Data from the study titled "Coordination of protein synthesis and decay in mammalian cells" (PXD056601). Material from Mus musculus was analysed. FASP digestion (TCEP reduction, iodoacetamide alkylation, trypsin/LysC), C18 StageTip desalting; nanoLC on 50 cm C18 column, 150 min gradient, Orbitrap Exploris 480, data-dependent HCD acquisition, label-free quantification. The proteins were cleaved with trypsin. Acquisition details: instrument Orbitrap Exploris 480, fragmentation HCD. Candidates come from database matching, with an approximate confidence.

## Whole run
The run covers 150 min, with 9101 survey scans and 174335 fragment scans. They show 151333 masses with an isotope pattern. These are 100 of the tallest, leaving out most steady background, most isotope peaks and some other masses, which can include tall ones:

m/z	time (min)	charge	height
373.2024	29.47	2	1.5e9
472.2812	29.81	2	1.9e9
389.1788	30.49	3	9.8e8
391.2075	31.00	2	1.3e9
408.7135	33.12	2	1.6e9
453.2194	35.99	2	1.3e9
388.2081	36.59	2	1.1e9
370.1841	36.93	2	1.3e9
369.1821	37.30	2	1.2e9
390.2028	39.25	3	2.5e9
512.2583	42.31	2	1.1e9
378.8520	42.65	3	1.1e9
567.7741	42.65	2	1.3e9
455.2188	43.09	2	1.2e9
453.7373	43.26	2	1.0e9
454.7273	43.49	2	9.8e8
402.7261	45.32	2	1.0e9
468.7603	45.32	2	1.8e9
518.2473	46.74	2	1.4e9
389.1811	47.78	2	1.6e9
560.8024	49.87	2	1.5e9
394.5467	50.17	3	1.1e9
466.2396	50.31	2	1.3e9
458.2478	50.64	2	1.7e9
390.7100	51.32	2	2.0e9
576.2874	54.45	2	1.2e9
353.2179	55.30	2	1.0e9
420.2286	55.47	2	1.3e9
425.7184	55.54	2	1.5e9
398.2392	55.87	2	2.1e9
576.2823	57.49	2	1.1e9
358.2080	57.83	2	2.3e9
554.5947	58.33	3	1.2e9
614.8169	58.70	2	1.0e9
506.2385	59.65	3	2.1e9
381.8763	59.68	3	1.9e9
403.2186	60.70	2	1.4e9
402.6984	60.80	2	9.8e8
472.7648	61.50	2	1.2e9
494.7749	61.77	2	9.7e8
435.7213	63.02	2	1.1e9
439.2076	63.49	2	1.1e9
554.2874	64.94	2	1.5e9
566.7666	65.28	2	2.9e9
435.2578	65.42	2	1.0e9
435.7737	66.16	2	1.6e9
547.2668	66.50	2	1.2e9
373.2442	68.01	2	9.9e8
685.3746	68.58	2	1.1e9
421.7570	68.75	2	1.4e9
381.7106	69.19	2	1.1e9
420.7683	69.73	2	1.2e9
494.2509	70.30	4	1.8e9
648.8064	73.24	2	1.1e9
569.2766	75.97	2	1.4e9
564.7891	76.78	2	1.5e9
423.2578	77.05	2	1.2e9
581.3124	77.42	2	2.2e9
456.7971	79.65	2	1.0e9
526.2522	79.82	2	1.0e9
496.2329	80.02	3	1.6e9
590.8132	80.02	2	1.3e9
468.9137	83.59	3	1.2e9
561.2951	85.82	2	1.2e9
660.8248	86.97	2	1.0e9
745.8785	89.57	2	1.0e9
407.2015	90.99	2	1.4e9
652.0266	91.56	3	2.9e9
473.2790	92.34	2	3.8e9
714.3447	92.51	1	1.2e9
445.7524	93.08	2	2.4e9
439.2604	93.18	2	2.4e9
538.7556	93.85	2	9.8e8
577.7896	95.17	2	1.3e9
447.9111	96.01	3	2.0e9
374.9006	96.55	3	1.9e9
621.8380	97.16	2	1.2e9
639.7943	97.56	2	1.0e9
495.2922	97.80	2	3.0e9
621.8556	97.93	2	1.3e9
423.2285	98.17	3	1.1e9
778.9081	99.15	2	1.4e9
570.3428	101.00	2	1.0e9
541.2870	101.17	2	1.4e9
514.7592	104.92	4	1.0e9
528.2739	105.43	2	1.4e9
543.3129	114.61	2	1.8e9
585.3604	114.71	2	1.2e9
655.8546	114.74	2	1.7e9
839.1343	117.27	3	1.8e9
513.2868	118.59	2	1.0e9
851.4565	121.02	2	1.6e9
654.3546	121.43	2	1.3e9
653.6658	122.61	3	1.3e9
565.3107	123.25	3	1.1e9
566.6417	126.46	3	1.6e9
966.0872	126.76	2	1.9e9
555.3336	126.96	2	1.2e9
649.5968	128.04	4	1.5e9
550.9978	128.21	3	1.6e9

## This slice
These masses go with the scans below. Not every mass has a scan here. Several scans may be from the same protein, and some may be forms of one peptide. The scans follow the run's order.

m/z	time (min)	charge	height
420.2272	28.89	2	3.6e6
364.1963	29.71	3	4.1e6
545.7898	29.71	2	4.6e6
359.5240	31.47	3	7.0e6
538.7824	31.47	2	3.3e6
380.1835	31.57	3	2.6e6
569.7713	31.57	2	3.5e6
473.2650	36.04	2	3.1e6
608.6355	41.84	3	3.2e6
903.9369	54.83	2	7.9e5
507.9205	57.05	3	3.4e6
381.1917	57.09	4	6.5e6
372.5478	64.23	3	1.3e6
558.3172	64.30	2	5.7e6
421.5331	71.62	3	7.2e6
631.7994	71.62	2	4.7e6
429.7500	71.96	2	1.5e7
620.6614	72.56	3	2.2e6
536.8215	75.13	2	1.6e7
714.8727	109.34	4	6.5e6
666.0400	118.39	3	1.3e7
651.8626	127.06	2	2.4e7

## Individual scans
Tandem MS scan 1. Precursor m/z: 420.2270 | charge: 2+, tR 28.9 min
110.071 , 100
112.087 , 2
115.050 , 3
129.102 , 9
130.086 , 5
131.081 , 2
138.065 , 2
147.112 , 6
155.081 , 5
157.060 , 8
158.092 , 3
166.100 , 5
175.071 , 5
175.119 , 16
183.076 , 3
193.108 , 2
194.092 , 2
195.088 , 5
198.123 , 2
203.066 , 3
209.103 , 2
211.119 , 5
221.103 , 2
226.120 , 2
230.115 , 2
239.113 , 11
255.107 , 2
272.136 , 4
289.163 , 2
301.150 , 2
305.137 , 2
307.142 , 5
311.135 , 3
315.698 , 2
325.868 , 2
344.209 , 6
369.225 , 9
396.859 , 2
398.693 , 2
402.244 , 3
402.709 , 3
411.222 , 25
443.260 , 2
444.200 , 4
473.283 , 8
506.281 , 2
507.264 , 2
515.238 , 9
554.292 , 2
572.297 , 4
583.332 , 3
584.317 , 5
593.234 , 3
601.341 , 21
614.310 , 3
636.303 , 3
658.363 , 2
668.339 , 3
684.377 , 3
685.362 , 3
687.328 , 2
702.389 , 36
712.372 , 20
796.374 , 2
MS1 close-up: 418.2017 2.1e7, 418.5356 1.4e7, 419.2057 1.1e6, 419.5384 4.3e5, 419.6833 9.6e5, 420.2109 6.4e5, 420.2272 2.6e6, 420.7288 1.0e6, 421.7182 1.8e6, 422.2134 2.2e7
Identified fragments: 110.071 (imm(H)), 112.087 (imm(R-NH3)), 158.092 (y1-NH3), 175.119 (y1), 211.119 (a2), 221.103 (b2-H2O), 230.115 (int. TQ), 239.113 (b2), 272.136 (y2-NH3), 289.163 (y2), 301.150 (int. TQA), 402.244 (y3), 411.222 (prec-H2O++), 473.283 (y4), 584.317 (y5-NH3), 601.341 (y5), 684.377 (y6-H2O), 685.362 (y6-NH3), 702.389 (y6)
Best match: HTQALNR - 0.99
From: Early endosome antigen 1 (Eea1, Q8BL66)

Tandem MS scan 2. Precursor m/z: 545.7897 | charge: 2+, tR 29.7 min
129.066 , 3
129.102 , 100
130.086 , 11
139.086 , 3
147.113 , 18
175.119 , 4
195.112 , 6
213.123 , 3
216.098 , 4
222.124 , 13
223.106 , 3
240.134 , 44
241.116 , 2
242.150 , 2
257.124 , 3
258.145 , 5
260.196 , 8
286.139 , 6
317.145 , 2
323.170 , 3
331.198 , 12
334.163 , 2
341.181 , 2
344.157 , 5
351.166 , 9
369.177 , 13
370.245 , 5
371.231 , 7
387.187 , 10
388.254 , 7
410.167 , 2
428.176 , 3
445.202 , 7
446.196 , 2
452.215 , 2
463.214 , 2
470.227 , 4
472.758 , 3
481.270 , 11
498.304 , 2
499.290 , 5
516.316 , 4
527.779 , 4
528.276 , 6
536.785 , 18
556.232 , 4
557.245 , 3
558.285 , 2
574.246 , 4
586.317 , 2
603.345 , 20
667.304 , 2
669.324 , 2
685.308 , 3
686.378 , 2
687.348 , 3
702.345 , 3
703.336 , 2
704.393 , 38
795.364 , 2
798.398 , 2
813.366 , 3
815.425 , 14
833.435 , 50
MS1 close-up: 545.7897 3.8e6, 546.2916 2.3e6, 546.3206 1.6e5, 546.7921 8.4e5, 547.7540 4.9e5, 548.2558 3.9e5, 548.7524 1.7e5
Identified fragments: 129.102 (y1-H2O), 130.086 (y1-NH3), 147.113 (y1), 216.098 (int. SQ), 240.134 (b2-H2O), 241.116 (b2-NH3), 242.150 (int. QL), 257.124 (int. QQ), 258.145 (b2), 260.196 (y2), 317.145 (int. TSQ), 344.157 (int. SQQ), 369.177 (b3-H2O), 370.245 (y3-H2O), 371.231 (y3-NH3), 387.187 (b3), 388.254 (y3), 445.202 (int. TSQQ), 470.227 (b4-H2O), 472.758 (y8-NH3++), 481.270 (y8++), 498.304 (y4-H2O), 499.290 (y4-NH3), 516.316 (y4), 536.785 (prec-H2O++), 586.317 (y5-NH3), 603.345 (y5), 685.308 (b6-H2O), 686.378 (y6-H2O), 704.393 (y6), 813.366 (b7-H2O), 815.425 (y7-H2O), 833.435 (y7)
Best match: EKETSQQLK - 0.99
From: Early endosome antigen 1 (Eea1, Q8BL66)

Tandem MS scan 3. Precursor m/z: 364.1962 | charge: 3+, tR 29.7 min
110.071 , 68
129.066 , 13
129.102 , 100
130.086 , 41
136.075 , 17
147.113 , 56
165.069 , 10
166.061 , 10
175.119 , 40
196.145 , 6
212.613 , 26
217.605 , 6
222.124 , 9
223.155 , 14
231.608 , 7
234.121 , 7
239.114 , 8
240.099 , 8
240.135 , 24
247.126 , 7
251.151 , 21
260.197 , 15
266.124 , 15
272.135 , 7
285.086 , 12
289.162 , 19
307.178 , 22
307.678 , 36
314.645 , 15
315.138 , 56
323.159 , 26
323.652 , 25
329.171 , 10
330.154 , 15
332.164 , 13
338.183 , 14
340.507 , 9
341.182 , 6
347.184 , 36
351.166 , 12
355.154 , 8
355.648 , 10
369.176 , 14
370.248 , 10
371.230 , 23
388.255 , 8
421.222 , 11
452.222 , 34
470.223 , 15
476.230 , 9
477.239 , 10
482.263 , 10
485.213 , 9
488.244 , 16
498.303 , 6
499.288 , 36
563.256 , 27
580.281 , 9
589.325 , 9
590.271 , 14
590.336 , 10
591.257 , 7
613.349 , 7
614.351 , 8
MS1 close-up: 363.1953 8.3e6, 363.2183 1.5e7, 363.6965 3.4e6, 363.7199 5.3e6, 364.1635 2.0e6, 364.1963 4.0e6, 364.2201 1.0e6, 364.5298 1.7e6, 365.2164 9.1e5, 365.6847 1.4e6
The same neutral mass as scan 2, in a different charge state and at about the same time. Shared peaks include scan 2's y1, y2 and y3.
Identified fragments: 129.102 (y1-H2O), 130.086 (y1-NH3), 147.113 (y1), 240.135 (b2-H2O), 260.197 (y2), 369.176 (b3-H2O), 371.230 (y3-NH3), 388.255 (y3), 470.223 (b4-H2O), 488.244 (b4), 498.303 (y4-H2O), 499.288 (y4-NH3)
Best match: EKETSQQLK - 0.99
From: Early endosome antigen 1 (Eea1, Q8BL66)

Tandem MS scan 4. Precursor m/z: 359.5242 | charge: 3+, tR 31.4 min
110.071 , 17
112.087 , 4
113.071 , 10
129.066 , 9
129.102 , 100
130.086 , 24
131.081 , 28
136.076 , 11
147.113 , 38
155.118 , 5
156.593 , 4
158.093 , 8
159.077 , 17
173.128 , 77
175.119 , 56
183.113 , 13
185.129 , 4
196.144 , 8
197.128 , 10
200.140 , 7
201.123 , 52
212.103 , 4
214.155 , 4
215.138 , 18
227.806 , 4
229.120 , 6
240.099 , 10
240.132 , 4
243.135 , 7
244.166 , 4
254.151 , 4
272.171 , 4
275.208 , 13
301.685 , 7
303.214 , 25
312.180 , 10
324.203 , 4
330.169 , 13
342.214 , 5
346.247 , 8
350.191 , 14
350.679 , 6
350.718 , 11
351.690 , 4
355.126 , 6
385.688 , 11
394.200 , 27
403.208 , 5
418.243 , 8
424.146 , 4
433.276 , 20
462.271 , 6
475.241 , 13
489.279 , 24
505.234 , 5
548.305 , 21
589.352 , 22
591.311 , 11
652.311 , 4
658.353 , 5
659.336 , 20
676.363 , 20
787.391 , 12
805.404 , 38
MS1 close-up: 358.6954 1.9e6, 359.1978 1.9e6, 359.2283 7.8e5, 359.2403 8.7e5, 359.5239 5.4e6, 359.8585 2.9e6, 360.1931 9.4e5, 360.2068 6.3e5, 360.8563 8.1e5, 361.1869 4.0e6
Identified fragments: 129.102 (y1-H2O), 130.086 (y1-NH3), 131.081 (a2), 147.113 (y1), 159.077 (b2), 244.166 (a3), 254.151 (b3-H2O), 275.208 (y2), 330.169 (y6-NH3++), 346.247 (y3), 394.200 (y7-H2O++), 403.208 (y7++), 433.276 (y4), 548.305 (y5), 658.353 (y6-H2O), 659.336 (y6-NH3), 676.363 (y6), 787.391 (y7-H2O), 805.404 (y7)
Best match: ASLEQDSAKK - 0.99
From: Early endosome antigen 1 (Eea1, Q8BL66)

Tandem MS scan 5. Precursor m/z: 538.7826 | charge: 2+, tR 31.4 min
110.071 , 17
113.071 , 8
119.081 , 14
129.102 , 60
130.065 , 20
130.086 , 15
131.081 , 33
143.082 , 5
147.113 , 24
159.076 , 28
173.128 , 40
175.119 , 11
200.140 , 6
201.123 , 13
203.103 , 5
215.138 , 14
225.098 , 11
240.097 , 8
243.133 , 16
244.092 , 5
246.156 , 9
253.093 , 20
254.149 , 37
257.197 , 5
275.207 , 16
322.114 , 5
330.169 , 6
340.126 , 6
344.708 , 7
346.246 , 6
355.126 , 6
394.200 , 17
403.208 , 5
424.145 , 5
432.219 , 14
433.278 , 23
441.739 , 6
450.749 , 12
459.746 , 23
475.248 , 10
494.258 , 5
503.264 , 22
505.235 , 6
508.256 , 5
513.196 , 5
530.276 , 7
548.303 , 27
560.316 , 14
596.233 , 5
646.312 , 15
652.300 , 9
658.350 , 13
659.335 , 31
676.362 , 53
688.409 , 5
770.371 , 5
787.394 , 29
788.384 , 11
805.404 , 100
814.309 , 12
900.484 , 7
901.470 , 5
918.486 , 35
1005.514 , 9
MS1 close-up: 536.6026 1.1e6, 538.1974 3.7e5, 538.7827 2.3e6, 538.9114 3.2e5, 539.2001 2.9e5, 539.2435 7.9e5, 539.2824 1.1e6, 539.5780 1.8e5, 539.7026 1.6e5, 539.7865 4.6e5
Same neutral mass as scan 4, in a different charge state and at about the same time. Shared peaks include scan 4's y1, y2, y3, y4, y5, y6, y7 and y7++.
Identified fragments: 129.102 (y1-H2O), 130.086 (y1-NH3), 131.081 (a2), 147.113 (y1), 159.076 (b2), 173.128 (int. SL-CO), 200.140 (int. AK), 201.123 (int. SL), 215.138 (int. LE-CO), 243.133 (int. LE), 244.092 (int. QD), 254.149 (b3-H2O), 257.197 (y2-H2O), 275.207 (y2), 330.169 (y6-NH3++), 346.246 (y3), 394.200 (y7-H2O++), 403.208 (y7++), 433.278 (y4), 459.746 (y8++), 494.258 (y9-H2O++), 503.264 (y9++), 548.303 (y5), 658.350 (y6-H2O), 659.335 (y6-NH3), 676.362 (y6), 787.394 (y7-H2O), 788.384 (y7-NH3), 805.404 (y7), 900.484 (y8-H2O), 901.470 (y8-NH3), 918.486 (y8), 1005.514 (y9)
Best match: ASLEQDSAKK - 0.99
From: Early endosome antigen 1 (Eea1, Q8BL66)
Probable co-eluting peptide: DHSMEDPDKKGEAR [z=3] - 175.119 (y1), 246.156 (y2), 253.093 (b2), 340.126 (b3), 432.219 (y4), 560.316 (y5), 688.409 (y6)

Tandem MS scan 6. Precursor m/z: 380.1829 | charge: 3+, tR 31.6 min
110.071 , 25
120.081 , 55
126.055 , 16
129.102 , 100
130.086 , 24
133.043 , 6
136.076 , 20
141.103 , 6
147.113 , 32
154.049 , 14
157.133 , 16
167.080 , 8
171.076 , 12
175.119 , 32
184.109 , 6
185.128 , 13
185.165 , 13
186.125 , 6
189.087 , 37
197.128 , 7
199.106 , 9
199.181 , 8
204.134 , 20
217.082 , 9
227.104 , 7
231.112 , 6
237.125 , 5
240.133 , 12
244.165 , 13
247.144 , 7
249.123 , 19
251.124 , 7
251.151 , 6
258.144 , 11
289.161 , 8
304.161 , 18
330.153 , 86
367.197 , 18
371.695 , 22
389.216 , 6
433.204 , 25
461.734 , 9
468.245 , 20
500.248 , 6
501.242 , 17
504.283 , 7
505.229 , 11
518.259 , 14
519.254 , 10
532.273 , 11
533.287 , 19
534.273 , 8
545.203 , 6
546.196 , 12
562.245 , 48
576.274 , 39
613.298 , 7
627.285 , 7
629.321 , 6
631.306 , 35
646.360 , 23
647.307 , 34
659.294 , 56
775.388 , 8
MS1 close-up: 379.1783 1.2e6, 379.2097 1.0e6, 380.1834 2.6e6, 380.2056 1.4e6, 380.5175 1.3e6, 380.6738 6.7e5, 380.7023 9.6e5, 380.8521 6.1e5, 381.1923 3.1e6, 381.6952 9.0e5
Identified fragments: 120.081 (imm(F)), 129.102 (y1-H2O), 130.086 (y1-NH3), 147.113 (y1), 189.087 (a2), 217.082 (b2), 251.124 (y4-NH3++), 258.144 (y2-NH3), 389.216 (y3), 461.734 (y7++), 500.248 (y4-H2O), 518.259 (y4), 629.321 (y5-NH3), 646.360 (y5), 775.388 (y6)
Best match: SEFEKENQK - 0.99
From: Early endosome antigen 1 (Eea1, Q8BL66)

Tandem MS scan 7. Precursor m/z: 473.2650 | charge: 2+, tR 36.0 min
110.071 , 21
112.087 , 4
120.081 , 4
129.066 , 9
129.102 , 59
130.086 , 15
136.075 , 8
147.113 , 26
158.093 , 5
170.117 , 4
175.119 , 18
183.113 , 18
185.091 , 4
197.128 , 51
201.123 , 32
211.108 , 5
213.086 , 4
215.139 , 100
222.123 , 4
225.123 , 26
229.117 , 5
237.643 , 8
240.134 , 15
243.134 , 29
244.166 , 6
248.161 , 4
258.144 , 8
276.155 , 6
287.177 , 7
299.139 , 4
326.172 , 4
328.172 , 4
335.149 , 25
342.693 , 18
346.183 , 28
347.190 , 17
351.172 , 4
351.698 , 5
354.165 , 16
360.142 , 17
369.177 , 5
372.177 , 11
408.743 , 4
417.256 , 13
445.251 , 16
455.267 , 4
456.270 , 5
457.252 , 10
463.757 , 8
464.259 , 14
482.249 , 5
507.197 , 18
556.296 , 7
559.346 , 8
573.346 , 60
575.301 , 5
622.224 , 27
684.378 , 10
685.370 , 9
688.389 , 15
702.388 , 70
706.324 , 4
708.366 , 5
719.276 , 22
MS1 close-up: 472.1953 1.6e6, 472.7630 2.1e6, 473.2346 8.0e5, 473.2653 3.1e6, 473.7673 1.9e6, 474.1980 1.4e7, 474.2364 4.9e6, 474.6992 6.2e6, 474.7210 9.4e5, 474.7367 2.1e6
Identified fragments: 129.102 (y1-H2O), 130.086 (y1-NH3), 147.113 (y1), 240.134 (b2-H2O), 258.144 (b2), 276.155 (y2), 347.190 (y3), 369.177 (b3-H2O), 408.743 (y7++), 464.259 (prec-H2O++), 559.346 (y5), 688.389 (y6)
Best match: EKELVAEK - 0.90; alternatively EIEVGGGRK via the M+1 peak - 0.05
Different peptides fit this precursor.
From: Early endosome antigen 1 (Eea1, Q8BL66)
Probable co-eluting peptide: EVPDGDC(cam)R [z=2] - 175.119 (y1), 229.117 (b2), 326.172 (b3), 335.149 (y2), 507.197 (y4), 622.224 (y5), 719.276 (y6)

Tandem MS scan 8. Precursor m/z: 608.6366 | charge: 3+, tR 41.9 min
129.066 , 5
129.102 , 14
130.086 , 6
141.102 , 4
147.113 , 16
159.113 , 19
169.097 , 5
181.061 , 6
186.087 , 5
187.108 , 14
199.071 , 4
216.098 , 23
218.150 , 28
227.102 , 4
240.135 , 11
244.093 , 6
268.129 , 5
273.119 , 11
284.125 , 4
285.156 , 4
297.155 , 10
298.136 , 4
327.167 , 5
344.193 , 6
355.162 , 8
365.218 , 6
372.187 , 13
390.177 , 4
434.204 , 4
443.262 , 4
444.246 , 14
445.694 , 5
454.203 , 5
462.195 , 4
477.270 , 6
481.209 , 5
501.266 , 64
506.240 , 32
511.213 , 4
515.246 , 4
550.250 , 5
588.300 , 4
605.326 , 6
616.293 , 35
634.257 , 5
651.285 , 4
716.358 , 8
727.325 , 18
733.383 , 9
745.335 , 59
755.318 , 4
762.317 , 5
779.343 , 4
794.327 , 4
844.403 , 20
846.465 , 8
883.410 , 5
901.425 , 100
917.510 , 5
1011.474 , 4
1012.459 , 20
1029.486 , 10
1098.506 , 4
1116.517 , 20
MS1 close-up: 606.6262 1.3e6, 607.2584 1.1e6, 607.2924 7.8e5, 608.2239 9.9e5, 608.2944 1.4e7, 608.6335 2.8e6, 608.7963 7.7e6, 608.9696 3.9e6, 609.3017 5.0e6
Identified fragments: 129.102 (y1-H2O), 130.086 (y1-NH3), 147.113 (y1), 187.108 (y4-NH3++), 218.150 (y2), 390.177 (b6++), 445.694 (b7-NH3++), 454.203 (b7++), 477.270 (y5), 481.209 (b8-NH3++), 588.300 (y6-NH3), 605.326 (y6), 634.257 (b5-NH3), 651.285 (b5), 716.358 (y7-NH3), 733.383 (y7), 762.317 (b6-NH3), 779.343 (b6), 846.465 (y8), 917.510 (y9)
Best match: QQHQEQQALQQSATAK - 0.99
From: Early endosome antigen 1 (Eea1, Q8BL66)
Probable co-eluting peptide: VSQGVEDGPEAK [z=2] - 372.187 (b4), 444.246 (y4), 501.266 (y5), 616.293 (y6), 745.335 (y7), 844.403 (y8), 901.425 (y9), 1029.486 (y10), 1116.517 (y11)

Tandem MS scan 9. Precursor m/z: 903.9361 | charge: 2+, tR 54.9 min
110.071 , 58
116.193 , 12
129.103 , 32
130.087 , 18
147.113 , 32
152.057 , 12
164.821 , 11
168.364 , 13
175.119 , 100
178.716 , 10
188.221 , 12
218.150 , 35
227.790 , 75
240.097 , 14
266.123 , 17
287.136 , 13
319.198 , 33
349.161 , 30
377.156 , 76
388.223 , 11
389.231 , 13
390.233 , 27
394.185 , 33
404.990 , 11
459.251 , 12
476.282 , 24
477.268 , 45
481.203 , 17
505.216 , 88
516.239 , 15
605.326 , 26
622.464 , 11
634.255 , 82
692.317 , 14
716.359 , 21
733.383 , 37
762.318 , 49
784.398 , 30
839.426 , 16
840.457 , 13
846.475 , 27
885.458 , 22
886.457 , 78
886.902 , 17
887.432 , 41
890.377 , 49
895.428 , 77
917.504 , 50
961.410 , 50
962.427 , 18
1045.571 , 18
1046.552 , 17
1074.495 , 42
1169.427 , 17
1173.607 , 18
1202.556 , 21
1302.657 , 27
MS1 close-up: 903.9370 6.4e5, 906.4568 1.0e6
Against scan 8, the neutral mass is about 17.03 Da lighter. The peaks in common include scan 8's y1, y2, y5, y6, y7, y8 and y9. Shifted by that mass: scan 8's b5 to 634.255, b6 to 762.318.
Identified fragments: 110.071 (imm(H)), 129.103 (y1-H2O), 130.087 (y1-NH3), 147.113 (y1), 218.150 (y2), 240.097 (b2), 266.123 (int. QH), 287.136 (int. QSA), 319.198 (y3), 349.161 (a3), 377.156 (b3), 390.233 (y4), 394.185 (int. QHQ), 459.251 (y9++), 477.268 (y5), 481.203 (b8++), 505.216 (b4), 605.326 (y6), 634.255 (b5), 716.359 (y7-NH3), 733.383 (y7), 762.318 (b6), 784.398 (y14++), 839.426 (y15-H2O++), 846.475 (y8), 890.377 (b7), 895.428 (prec-NH3++), 917.504 (y9), 961.410 (b8), 1045.571 (y10), 1074.495 (b9), 1173.607 (y11), 1202.556 (b10), 1302.657 (y12)
Best match: (pyro)-QQHQEQQALQQSATAK - 0.99
From: Early endosome antigen 1 (Eea1, Q8BL66)

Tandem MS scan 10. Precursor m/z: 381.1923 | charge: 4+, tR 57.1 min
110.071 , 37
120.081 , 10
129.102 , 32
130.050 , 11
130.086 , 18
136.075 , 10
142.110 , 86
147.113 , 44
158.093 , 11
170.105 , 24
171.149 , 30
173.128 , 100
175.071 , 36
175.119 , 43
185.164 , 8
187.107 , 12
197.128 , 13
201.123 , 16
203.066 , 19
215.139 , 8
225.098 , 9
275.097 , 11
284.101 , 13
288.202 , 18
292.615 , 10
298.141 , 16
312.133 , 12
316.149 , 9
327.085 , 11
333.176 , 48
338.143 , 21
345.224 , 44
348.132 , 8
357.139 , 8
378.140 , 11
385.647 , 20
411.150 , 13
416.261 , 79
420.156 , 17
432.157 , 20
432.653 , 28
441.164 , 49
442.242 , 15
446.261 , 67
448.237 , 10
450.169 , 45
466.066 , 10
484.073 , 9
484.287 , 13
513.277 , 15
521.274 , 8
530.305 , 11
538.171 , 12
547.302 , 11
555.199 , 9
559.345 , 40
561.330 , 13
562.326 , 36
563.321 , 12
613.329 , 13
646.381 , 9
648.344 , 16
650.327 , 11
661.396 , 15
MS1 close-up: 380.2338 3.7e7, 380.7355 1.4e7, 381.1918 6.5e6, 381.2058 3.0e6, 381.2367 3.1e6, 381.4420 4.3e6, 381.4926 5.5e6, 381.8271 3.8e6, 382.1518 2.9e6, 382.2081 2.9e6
Identified fragments: 110.071 (imm(H)), 129.102 (y1-H2O), 130.086 (y1-NH3), 147.113 (y1), 378.140 (b3-NH3), 484.287 (y4), 538.171 (b4-NH3), 555.199 (b4), 613.329 (y5)
Best match: QEHC(cam)IQLESHLK - 0.90
From: Early endosome antigen 1 (Eea1, Q8BL66)
Probable co-eluting peptide: DSLLGEK [z=2] - 203.066 (b2), 316.149 (b3), 333.176 (y3), 446.261 (y4), 559.345 (y5), 646.381 (y6)

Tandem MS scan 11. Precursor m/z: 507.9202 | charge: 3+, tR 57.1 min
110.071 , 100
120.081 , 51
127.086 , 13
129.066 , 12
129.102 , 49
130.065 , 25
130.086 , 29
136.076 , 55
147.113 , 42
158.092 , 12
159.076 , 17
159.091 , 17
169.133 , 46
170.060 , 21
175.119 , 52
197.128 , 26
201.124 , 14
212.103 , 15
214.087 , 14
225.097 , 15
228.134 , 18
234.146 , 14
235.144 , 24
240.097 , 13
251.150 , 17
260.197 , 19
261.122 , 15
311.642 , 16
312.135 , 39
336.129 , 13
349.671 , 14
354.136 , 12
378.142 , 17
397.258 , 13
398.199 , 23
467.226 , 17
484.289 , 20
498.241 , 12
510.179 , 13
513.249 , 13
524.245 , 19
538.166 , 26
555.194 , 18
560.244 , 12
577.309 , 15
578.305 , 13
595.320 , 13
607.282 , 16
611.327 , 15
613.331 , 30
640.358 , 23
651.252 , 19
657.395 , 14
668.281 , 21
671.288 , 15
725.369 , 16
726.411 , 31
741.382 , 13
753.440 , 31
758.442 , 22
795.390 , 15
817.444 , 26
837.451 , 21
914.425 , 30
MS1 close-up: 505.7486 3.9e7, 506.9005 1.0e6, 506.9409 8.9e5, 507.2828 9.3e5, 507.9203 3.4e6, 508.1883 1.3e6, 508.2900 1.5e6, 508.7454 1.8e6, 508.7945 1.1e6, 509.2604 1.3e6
The same neutral mass as scan 10, in a different charge state and at about the same time. The peaks in common include scan 10's b4, y1, y4 and y5.
Identified fragments: 110.071 (imm(H)), 129.102 (y1-H2O), 130.086 (y1-NH3), 147.113 (y1), 240.097 (b2-H2O), 260.197 (y2), 378.142 (b3-NH3), 397.258 (y3), 467.226 (int. LESH), 484.289 (y4), 538.166 (b4-NH3), 555.194 (b4), 595.320 (y5-H2O), 613.331 (y5), 651.252 (b5-NH3), 668.281 (b5), 726.411 (y6), 837.451 (y7-NH3)
Best match: QEHC(cam)IQLESHLK - 0.99
From: Early endosome antigen 1 (Eea1, Q8BL66)

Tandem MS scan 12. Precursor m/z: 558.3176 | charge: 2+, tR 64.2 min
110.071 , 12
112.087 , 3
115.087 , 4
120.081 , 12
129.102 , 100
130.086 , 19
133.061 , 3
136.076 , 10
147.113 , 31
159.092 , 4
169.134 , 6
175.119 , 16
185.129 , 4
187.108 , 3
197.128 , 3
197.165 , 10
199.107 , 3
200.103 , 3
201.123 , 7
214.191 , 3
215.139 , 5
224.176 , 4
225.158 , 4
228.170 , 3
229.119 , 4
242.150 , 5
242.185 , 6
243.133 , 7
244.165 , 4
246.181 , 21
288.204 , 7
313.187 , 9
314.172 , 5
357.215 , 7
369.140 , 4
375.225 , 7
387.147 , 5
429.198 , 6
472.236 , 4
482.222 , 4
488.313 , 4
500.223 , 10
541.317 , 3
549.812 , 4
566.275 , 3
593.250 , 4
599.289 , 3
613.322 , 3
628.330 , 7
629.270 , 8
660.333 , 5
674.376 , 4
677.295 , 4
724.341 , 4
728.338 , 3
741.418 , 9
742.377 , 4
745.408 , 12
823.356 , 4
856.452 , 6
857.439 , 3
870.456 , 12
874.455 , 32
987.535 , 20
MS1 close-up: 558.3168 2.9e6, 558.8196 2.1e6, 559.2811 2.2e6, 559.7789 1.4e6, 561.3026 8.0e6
Identified fragments: 129.102 (y1-H2O), 130.086 (y1-NH3), 147.113 (y1), 214.191 (a2), 224.176 (b2-H2O), 225.158 (b2-NH3), 228.170 (y2-H2O), 242.185 (b2), 246.181 (y2), 314.172 (int. LEA), 357.215 (y3-H2O), 375.225 (y3), 429.198 (int. LEAD), 488.313 (y4), 549.812 (prec-NH3++), 628.330 (b6), 674.376 (y6), 741.418 (b7), 745.408 (y7), 856.452 (y8-H2O), 870.456 (b8), 874.455 (y8), 987.535 (y9)
Best match: KLEADALEVK - 0.99
From: Early endosome antigen 1 (Eea1, Q8BL66)

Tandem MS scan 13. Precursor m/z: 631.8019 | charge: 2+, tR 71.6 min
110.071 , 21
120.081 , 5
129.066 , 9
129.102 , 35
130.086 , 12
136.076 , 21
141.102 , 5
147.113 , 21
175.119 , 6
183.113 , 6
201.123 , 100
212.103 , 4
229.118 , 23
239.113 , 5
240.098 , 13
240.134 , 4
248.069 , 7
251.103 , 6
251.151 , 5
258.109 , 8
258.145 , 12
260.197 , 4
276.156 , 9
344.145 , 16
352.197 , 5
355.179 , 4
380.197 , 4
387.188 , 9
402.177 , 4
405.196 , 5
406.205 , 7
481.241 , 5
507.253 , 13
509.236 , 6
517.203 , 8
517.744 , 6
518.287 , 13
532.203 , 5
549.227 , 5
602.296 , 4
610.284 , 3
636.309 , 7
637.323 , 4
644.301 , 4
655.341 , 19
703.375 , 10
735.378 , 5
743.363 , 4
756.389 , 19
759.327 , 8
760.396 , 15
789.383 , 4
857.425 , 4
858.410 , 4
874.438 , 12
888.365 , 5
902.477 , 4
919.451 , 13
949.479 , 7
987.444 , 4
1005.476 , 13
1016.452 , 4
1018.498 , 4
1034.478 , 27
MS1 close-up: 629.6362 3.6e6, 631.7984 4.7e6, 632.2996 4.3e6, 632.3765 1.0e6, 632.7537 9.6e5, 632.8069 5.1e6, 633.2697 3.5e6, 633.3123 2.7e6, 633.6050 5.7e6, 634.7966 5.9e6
Identified fragments: 110.071 (imm(H)), 129.102 (y1-H2O), 130.086 (y1-NH3), 136.076 (imm(Y)), 147.113 (y1), 201.123 (a2), 229.118 (b2), 239.113 (int. TH), 251.151 (int. HL), 258.145 (y2-H2O), 276.156 (y2), 344.145 (b3), 352.197 (int. THL), 387.188 (y3-H2O), 402.177 (int. YTH), 405.196 (y3), 481.241 (int. THLE), 509.236 (int. HLEE), 517.203 (int. DYTH), 517.744 (y8++), 518.287 (y4), 655.341 (y5), 756.389 (y6), 919.451 (y7), 987.444 (b8), 1034.478 (y8)
Best match: DLDYTHLEEK - 0.90
From: Early endosome antigen 1 (Eea1, Q8BL66)

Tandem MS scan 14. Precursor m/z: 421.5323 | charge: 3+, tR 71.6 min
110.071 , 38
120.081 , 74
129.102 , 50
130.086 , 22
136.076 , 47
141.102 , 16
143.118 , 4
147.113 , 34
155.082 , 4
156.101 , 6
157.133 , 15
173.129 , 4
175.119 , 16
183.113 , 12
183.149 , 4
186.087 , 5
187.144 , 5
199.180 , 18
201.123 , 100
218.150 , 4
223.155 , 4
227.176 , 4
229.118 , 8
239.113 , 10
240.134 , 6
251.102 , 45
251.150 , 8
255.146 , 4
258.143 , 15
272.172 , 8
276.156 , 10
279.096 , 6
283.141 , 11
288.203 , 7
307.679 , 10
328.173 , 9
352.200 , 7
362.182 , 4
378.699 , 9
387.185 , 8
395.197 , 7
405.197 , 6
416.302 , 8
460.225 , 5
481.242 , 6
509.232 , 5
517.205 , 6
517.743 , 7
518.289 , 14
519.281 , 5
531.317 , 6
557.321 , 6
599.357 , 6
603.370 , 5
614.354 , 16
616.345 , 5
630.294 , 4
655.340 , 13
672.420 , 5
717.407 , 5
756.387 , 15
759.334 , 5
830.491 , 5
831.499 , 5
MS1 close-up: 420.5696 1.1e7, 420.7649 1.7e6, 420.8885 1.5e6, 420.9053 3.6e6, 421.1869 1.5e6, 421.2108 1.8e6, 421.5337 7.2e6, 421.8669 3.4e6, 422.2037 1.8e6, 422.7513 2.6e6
The same neutral mass as scan 13, in a different charge state and at about the same time. Recurring here: scan 13's b2, y1, y2, y3, y5, y6 and y8++.
Identified fragments: 110.071 (imm(H)), 129.102 (y1-H2O), 130.086 (y1-NH3), 136.076 (imm(Y)), 147.113 (y1), 201.123 (a2), 223.155 (int. HL-CO), 229.118 (b2), 239.113 (int. TH), 251.102 (int. DY-CO), 251.150 (int. HL), 258.143 (y2-H2O), 276.156 (y2), 279.096 (int. DY), 328.173 (y5++), 352.200 (int. THL), 378.699 (y6++), 387.185 (y3-H2O), 405.197 (y3), 460.225 (y7++), 481.242 (int. THLE), 509.232 (y8-NH3++), 517.205 (int. DYTH), 517.743 (y8++), 655.340 (y5), 756.387 (y6)
Best match: DLDYTHLEEK - 0.99
From: Early endosome antigen 1 (Eea1, Q8BL66)

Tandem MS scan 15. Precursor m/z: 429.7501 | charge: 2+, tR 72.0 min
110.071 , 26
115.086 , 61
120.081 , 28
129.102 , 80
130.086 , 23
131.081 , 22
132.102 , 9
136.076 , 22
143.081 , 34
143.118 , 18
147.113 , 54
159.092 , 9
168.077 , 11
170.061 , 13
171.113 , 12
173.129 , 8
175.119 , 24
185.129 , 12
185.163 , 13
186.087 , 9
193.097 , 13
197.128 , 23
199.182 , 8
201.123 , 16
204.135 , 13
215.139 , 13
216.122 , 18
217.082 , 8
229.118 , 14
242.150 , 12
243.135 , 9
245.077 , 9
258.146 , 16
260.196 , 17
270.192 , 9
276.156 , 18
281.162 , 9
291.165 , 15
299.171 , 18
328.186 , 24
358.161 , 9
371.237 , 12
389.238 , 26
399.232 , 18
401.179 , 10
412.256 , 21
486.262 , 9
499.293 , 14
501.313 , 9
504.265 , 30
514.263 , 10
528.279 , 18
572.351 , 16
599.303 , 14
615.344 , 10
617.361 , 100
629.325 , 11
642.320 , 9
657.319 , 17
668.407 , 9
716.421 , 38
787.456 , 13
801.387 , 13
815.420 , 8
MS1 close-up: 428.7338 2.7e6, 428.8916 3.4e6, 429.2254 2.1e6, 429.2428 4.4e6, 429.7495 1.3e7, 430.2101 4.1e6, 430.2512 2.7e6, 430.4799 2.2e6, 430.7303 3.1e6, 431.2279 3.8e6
Identified fragments: 115.086 (a2), 129.102 (y1-H2O), 130.086 (y1-NH3), 143.081 (b2), 147.113 (y1), 242.150 (b3), 258.146 (y2-H2O), 276.156 (y2), 328.186 (int. VLD), 358.161 (int. DLE), 389.238 (y3), 486.262 (y4-H2O), 504.265 (y4), 716.421 (y6), 787.456 (y7)
Best match: AAVLDLEK - 0.99
From: Early endosome antigen 1 (Eea1, Q8BL66)

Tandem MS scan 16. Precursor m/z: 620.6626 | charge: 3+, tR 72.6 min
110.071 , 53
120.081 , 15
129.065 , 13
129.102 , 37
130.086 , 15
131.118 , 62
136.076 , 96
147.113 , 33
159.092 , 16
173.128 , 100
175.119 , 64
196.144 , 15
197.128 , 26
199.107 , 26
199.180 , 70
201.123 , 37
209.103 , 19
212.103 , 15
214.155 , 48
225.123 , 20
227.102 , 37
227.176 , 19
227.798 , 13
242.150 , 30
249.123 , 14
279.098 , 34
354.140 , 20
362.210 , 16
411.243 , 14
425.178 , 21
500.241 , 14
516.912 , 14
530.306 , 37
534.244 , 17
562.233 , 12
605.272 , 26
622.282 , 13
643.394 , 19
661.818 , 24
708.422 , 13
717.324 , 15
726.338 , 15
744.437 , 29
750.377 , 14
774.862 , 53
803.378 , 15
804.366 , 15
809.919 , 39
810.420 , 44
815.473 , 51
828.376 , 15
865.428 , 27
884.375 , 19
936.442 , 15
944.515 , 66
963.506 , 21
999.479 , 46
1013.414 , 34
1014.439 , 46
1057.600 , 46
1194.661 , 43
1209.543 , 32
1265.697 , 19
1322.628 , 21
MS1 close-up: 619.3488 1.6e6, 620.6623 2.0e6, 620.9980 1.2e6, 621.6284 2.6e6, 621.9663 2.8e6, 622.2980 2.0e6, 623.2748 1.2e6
Identified fragments: 110.071 (imm(H)), 175.119 (y1), 214.155 (a2), 225.123 (b2-NH3), 242.150 (b2), 354.140 (int. SEH), 425.178 (int. SEHA), 530.306 (y4), 643.394 (y5), 744.437 (y6), 803.378 (b7), 809.919 (y14++), 810.420 (y14++ isotope), 815.473 (y7), 865.428 (y15-NH3++), 944.515 (y8), 1057.600 (y9), 1194.661 (y10), 1265.697 (y11)
Best match: LQSEHAHLEATINQLR - 0.99
From: Early endosome antigen 1 (Eea1, Q8BL66)

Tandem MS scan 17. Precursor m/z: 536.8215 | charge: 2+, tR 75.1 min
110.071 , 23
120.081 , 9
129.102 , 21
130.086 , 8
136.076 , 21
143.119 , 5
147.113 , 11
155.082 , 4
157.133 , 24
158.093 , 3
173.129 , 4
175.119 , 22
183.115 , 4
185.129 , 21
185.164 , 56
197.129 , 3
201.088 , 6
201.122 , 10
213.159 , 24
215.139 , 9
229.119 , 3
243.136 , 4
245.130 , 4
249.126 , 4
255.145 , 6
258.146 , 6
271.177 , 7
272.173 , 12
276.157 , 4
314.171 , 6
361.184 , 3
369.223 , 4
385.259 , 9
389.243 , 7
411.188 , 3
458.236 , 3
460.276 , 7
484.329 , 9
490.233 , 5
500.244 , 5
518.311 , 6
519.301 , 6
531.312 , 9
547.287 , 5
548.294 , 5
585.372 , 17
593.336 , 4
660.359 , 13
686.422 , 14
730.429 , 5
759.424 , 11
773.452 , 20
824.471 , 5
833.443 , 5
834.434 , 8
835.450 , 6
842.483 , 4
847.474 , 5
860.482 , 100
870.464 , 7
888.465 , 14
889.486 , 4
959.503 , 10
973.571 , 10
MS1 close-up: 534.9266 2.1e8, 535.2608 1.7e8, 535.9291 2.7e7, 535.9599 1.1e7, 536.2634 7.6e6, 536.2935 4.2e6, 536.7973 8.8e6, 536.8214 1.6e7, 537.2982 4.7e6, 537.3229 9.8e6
Identified fragments: 158.093 (y1-NH3), 173.129 (int. LS-CO), 175.119 (y1), 183.115 (int. LS-H2O), 185.164 (a2), 201.122 (int. LS), 213.159 (b2), 255.145 (y2-NH3), 272.173 (y2), 385.259 (y3), 484.329 (y4), 585.372 (y5), 686.422 (y6), 773.452 (y7), 842.483 (y8-H2O), 860.482 (y8), 973.571 (y9)
Best match: VLSSTTVLPR - 0.99
From: Paralemmin-1 (Palm, Q9Z0P4)

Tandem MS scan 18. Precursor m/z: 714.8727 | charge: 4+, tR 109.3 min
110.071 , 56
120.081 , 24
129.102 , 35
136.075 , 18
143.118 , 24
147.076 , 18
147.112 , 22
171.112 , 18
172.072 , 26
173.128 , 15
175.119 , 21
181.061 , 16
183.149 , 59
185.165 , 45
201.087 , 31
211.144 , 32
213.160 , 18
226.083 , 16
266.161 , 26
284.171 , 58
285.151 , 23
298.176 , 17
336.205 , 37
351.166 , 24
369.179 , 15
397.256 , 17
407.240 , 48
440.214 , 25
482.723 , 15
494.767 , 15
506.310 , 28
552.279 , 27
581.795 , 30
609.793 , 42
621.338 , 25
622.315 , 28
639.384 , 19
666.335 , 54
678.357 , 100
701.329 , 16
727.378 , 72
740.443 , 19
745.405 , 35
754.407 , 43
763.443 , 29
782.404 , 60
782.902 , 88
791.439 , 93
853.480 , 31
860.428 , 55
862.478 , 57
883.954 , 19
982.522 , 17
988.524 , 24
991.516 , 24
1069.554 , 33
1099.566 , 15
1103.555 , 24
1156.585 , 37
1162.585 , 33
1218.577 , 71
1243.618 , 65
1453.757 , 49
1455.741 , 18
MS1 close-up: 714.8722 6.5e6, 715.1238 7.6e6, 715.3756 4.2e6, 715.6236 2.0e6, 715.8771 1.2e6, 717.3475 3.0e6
Identified fragments: 110.071 (imm(H)), 129.102 (y1-H2O), 143.118 (int. AV-CO), 147.112 (y1), 171.112 (int. AV), 172.072 (int. NG), 183.149 (int. PL-CO), 201.087 (int. AE), 211.144 (int. PL), 266.161 (y2-H2O), 284.171 (y2), 298.176 (int. PLS), 336.205 (b3), 397.256 (y3), 407.240 (b4), 506.310 (b5), 581.795 (b12++), 621.338 (b6), 622.315 (y11++), 639.384 (y5), 678.357 (b7), 727.378 (y13++), 754.407 (y6), 763.443 (a8), 782.404 (y14-H2O++), 782.902 (y14-NH3++), 791.439 (b8), 853.480 (y7), 862.478 (b9), 982.522 (y8), 991.516 (b10), 1069.554 (y9), 1156.585 (y10), 1162.585 (b12), 1243.618 (y11), 1453.757 (y13)
Best match: VVHAVDGIAENGIQPLSSSEVDELIHK - 0.99
From: Paralemmin-1 (Palm, Q9Z0P4)

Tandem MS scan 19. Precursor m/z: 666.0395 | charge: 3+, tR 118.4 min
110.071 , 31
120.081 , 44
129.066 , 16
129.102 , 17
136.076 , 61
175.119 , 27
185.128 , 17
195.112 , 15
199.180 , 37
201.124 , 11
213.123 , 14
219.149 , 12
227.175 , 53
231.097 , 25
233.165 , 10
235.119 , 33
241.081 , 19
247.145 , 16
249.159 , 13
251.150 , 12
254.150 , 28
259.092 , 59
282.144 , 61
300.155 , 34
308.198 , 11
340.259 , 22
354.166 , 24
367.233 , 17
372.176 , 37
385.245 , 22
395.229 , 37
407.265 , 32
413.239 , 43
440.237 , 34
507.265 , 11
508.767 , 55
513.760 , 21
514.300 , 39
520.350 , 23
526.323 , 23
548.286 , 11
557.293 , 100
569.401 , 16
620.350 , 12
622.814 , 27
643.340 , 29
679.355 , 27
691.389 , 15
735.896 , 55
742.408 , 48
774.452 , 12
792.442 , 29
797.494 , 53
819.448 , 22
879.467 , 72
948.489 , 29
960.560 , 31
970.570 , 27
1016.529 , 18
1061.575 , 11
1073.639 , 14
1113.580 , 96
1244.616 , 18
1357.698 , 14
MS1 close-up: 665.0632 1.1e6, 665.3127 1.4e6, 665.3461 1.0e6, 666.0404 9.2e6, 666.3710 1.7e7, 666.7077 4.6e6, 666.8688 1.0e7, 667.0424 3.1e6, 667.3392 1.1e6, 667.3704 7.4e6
Identified fragments: nothing assigned
Best match: not identified

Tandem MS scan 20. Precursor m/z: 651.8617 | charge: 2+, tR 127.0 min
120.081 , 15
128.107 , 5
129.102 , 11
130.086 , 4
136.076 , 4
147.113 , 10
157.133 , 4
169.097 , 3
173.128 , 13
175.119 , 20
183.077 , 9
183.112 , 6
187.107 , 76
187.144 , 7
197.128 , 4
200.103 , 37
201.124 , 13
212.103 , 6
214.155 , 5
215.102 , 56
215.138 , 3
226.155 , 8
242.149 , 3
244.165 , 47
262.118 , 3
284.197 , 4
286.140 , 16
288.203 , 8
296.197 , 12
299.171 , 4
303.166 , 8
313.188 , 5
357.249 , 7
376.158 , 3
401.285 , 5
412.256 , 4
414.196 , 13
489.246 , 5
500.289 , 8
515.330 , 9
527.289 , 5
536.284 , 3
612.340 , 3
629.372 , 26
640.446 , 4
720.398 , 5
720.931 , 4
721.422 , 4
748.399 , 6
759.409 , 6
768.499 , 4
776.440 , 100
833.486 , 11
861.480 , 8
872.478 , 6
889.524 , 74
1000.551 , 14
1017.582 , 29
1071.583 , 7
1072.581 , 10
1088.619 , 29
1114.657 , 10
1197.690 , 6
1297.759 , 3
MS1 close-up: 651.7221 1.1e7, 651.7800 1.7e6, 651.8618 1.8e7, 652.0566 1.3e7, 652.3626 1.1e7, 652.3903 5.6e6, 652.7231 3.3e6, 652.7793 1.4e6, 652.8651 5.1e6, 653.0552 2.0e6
Identified fragments: 120.081 (imm(F)), 175.119 (y1), 187.107 (a2), 200.103 (int. AQ), 214.155 (int. QI-CO), 215.102 (b2), 242.149 (int. QI), 262.118 (int. FN), 286.140 (b3), 288.203 (y2), 299.171 (int. VAQ), 313.188 (int. AQI), 376.158 (int. FNN), 401.285 (y3), 412.256 (int. VAQI), 414.196 (b4), 489.246 (int. IFNN), 515.330 (y4), 612.340 (y5-NH3), 629.372 (y5), 759.409 (y6-NH3), 776.440 (y6), 889.524 (y7), 1000.551 (y8-NH3), 1017.582 (y8), 1088.619 (y9)
Best match: DVAQIFNNILR - 0.99
From: Calcium-binding protein 39 (Cab39, Q06138)

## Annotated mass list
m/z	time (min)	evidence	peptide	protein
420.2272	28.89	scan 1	HTQALNR	Eea1
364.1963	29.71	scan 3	EKETSQQLK	Eea1
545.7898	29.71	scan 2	EKETSQQLK	Eea1
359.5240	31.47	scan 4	ASLEQDSAKK	Eea1
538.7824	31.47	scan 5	ASLEQDSAKK	Eea1
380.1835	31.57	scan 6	SEFEKENQK	Eea1
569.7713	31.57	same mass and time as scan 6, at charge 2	SEFEKENQK	Eea1
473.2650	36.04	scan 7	EKELVAEK	Eea1
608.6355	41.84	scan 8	QQHQEQQALQQSATAK	Eea1
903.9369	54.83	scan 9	(pyro)-QQHQEQQALQQSATAK	Eea1
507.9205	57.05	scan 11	QEHC(cam)IQLESHLK	Eea1
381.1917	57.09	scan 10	QEHC(cam)IQLESHLK	Eea1
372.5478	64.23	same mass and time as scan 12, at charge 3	KLEADALEVK	Eea1
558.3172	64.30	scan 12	KLEADALEVK	Eea1
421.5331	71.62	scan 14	DLDYTHLEEK	Eea1
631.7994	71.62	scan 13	DLDYTHLEEK	Eea1
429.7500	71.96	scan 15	AAVLDLEK	Eea1
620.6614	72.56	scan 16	LQSEHAHLEATINQLR	Eea1
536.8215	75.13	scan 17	VLSSTTVLPR	Palm
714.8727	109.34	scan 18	VVHAVDGIAENGIQPLSSSEVDELIHK	Palm
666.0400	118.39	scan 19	unlabelled	-
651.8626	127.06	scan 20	DVAQIFNNILR	Cab39

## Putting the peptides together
- Scans 1, 2, 3, 4, 5, 6, 7, 8, 9, 10, 11, 12, 13, 14, 15 and 16: 11 peptides of Early endosome antigen 1 (Eea1, Q8BL66). These scans cover residues 258-273, 315-324, 488-503, 701-712, 734-743, 874-882, 885-892, 922-930, 1085-1094, 1116-1123 and 1341-1347 of its 1411 residues.
- Scans 17 and 18: 2 peptides of Paralemmin-1 (Palm, Q9Z0P4). These scans cover residues 186-195 and 211-237 of its 383 residues.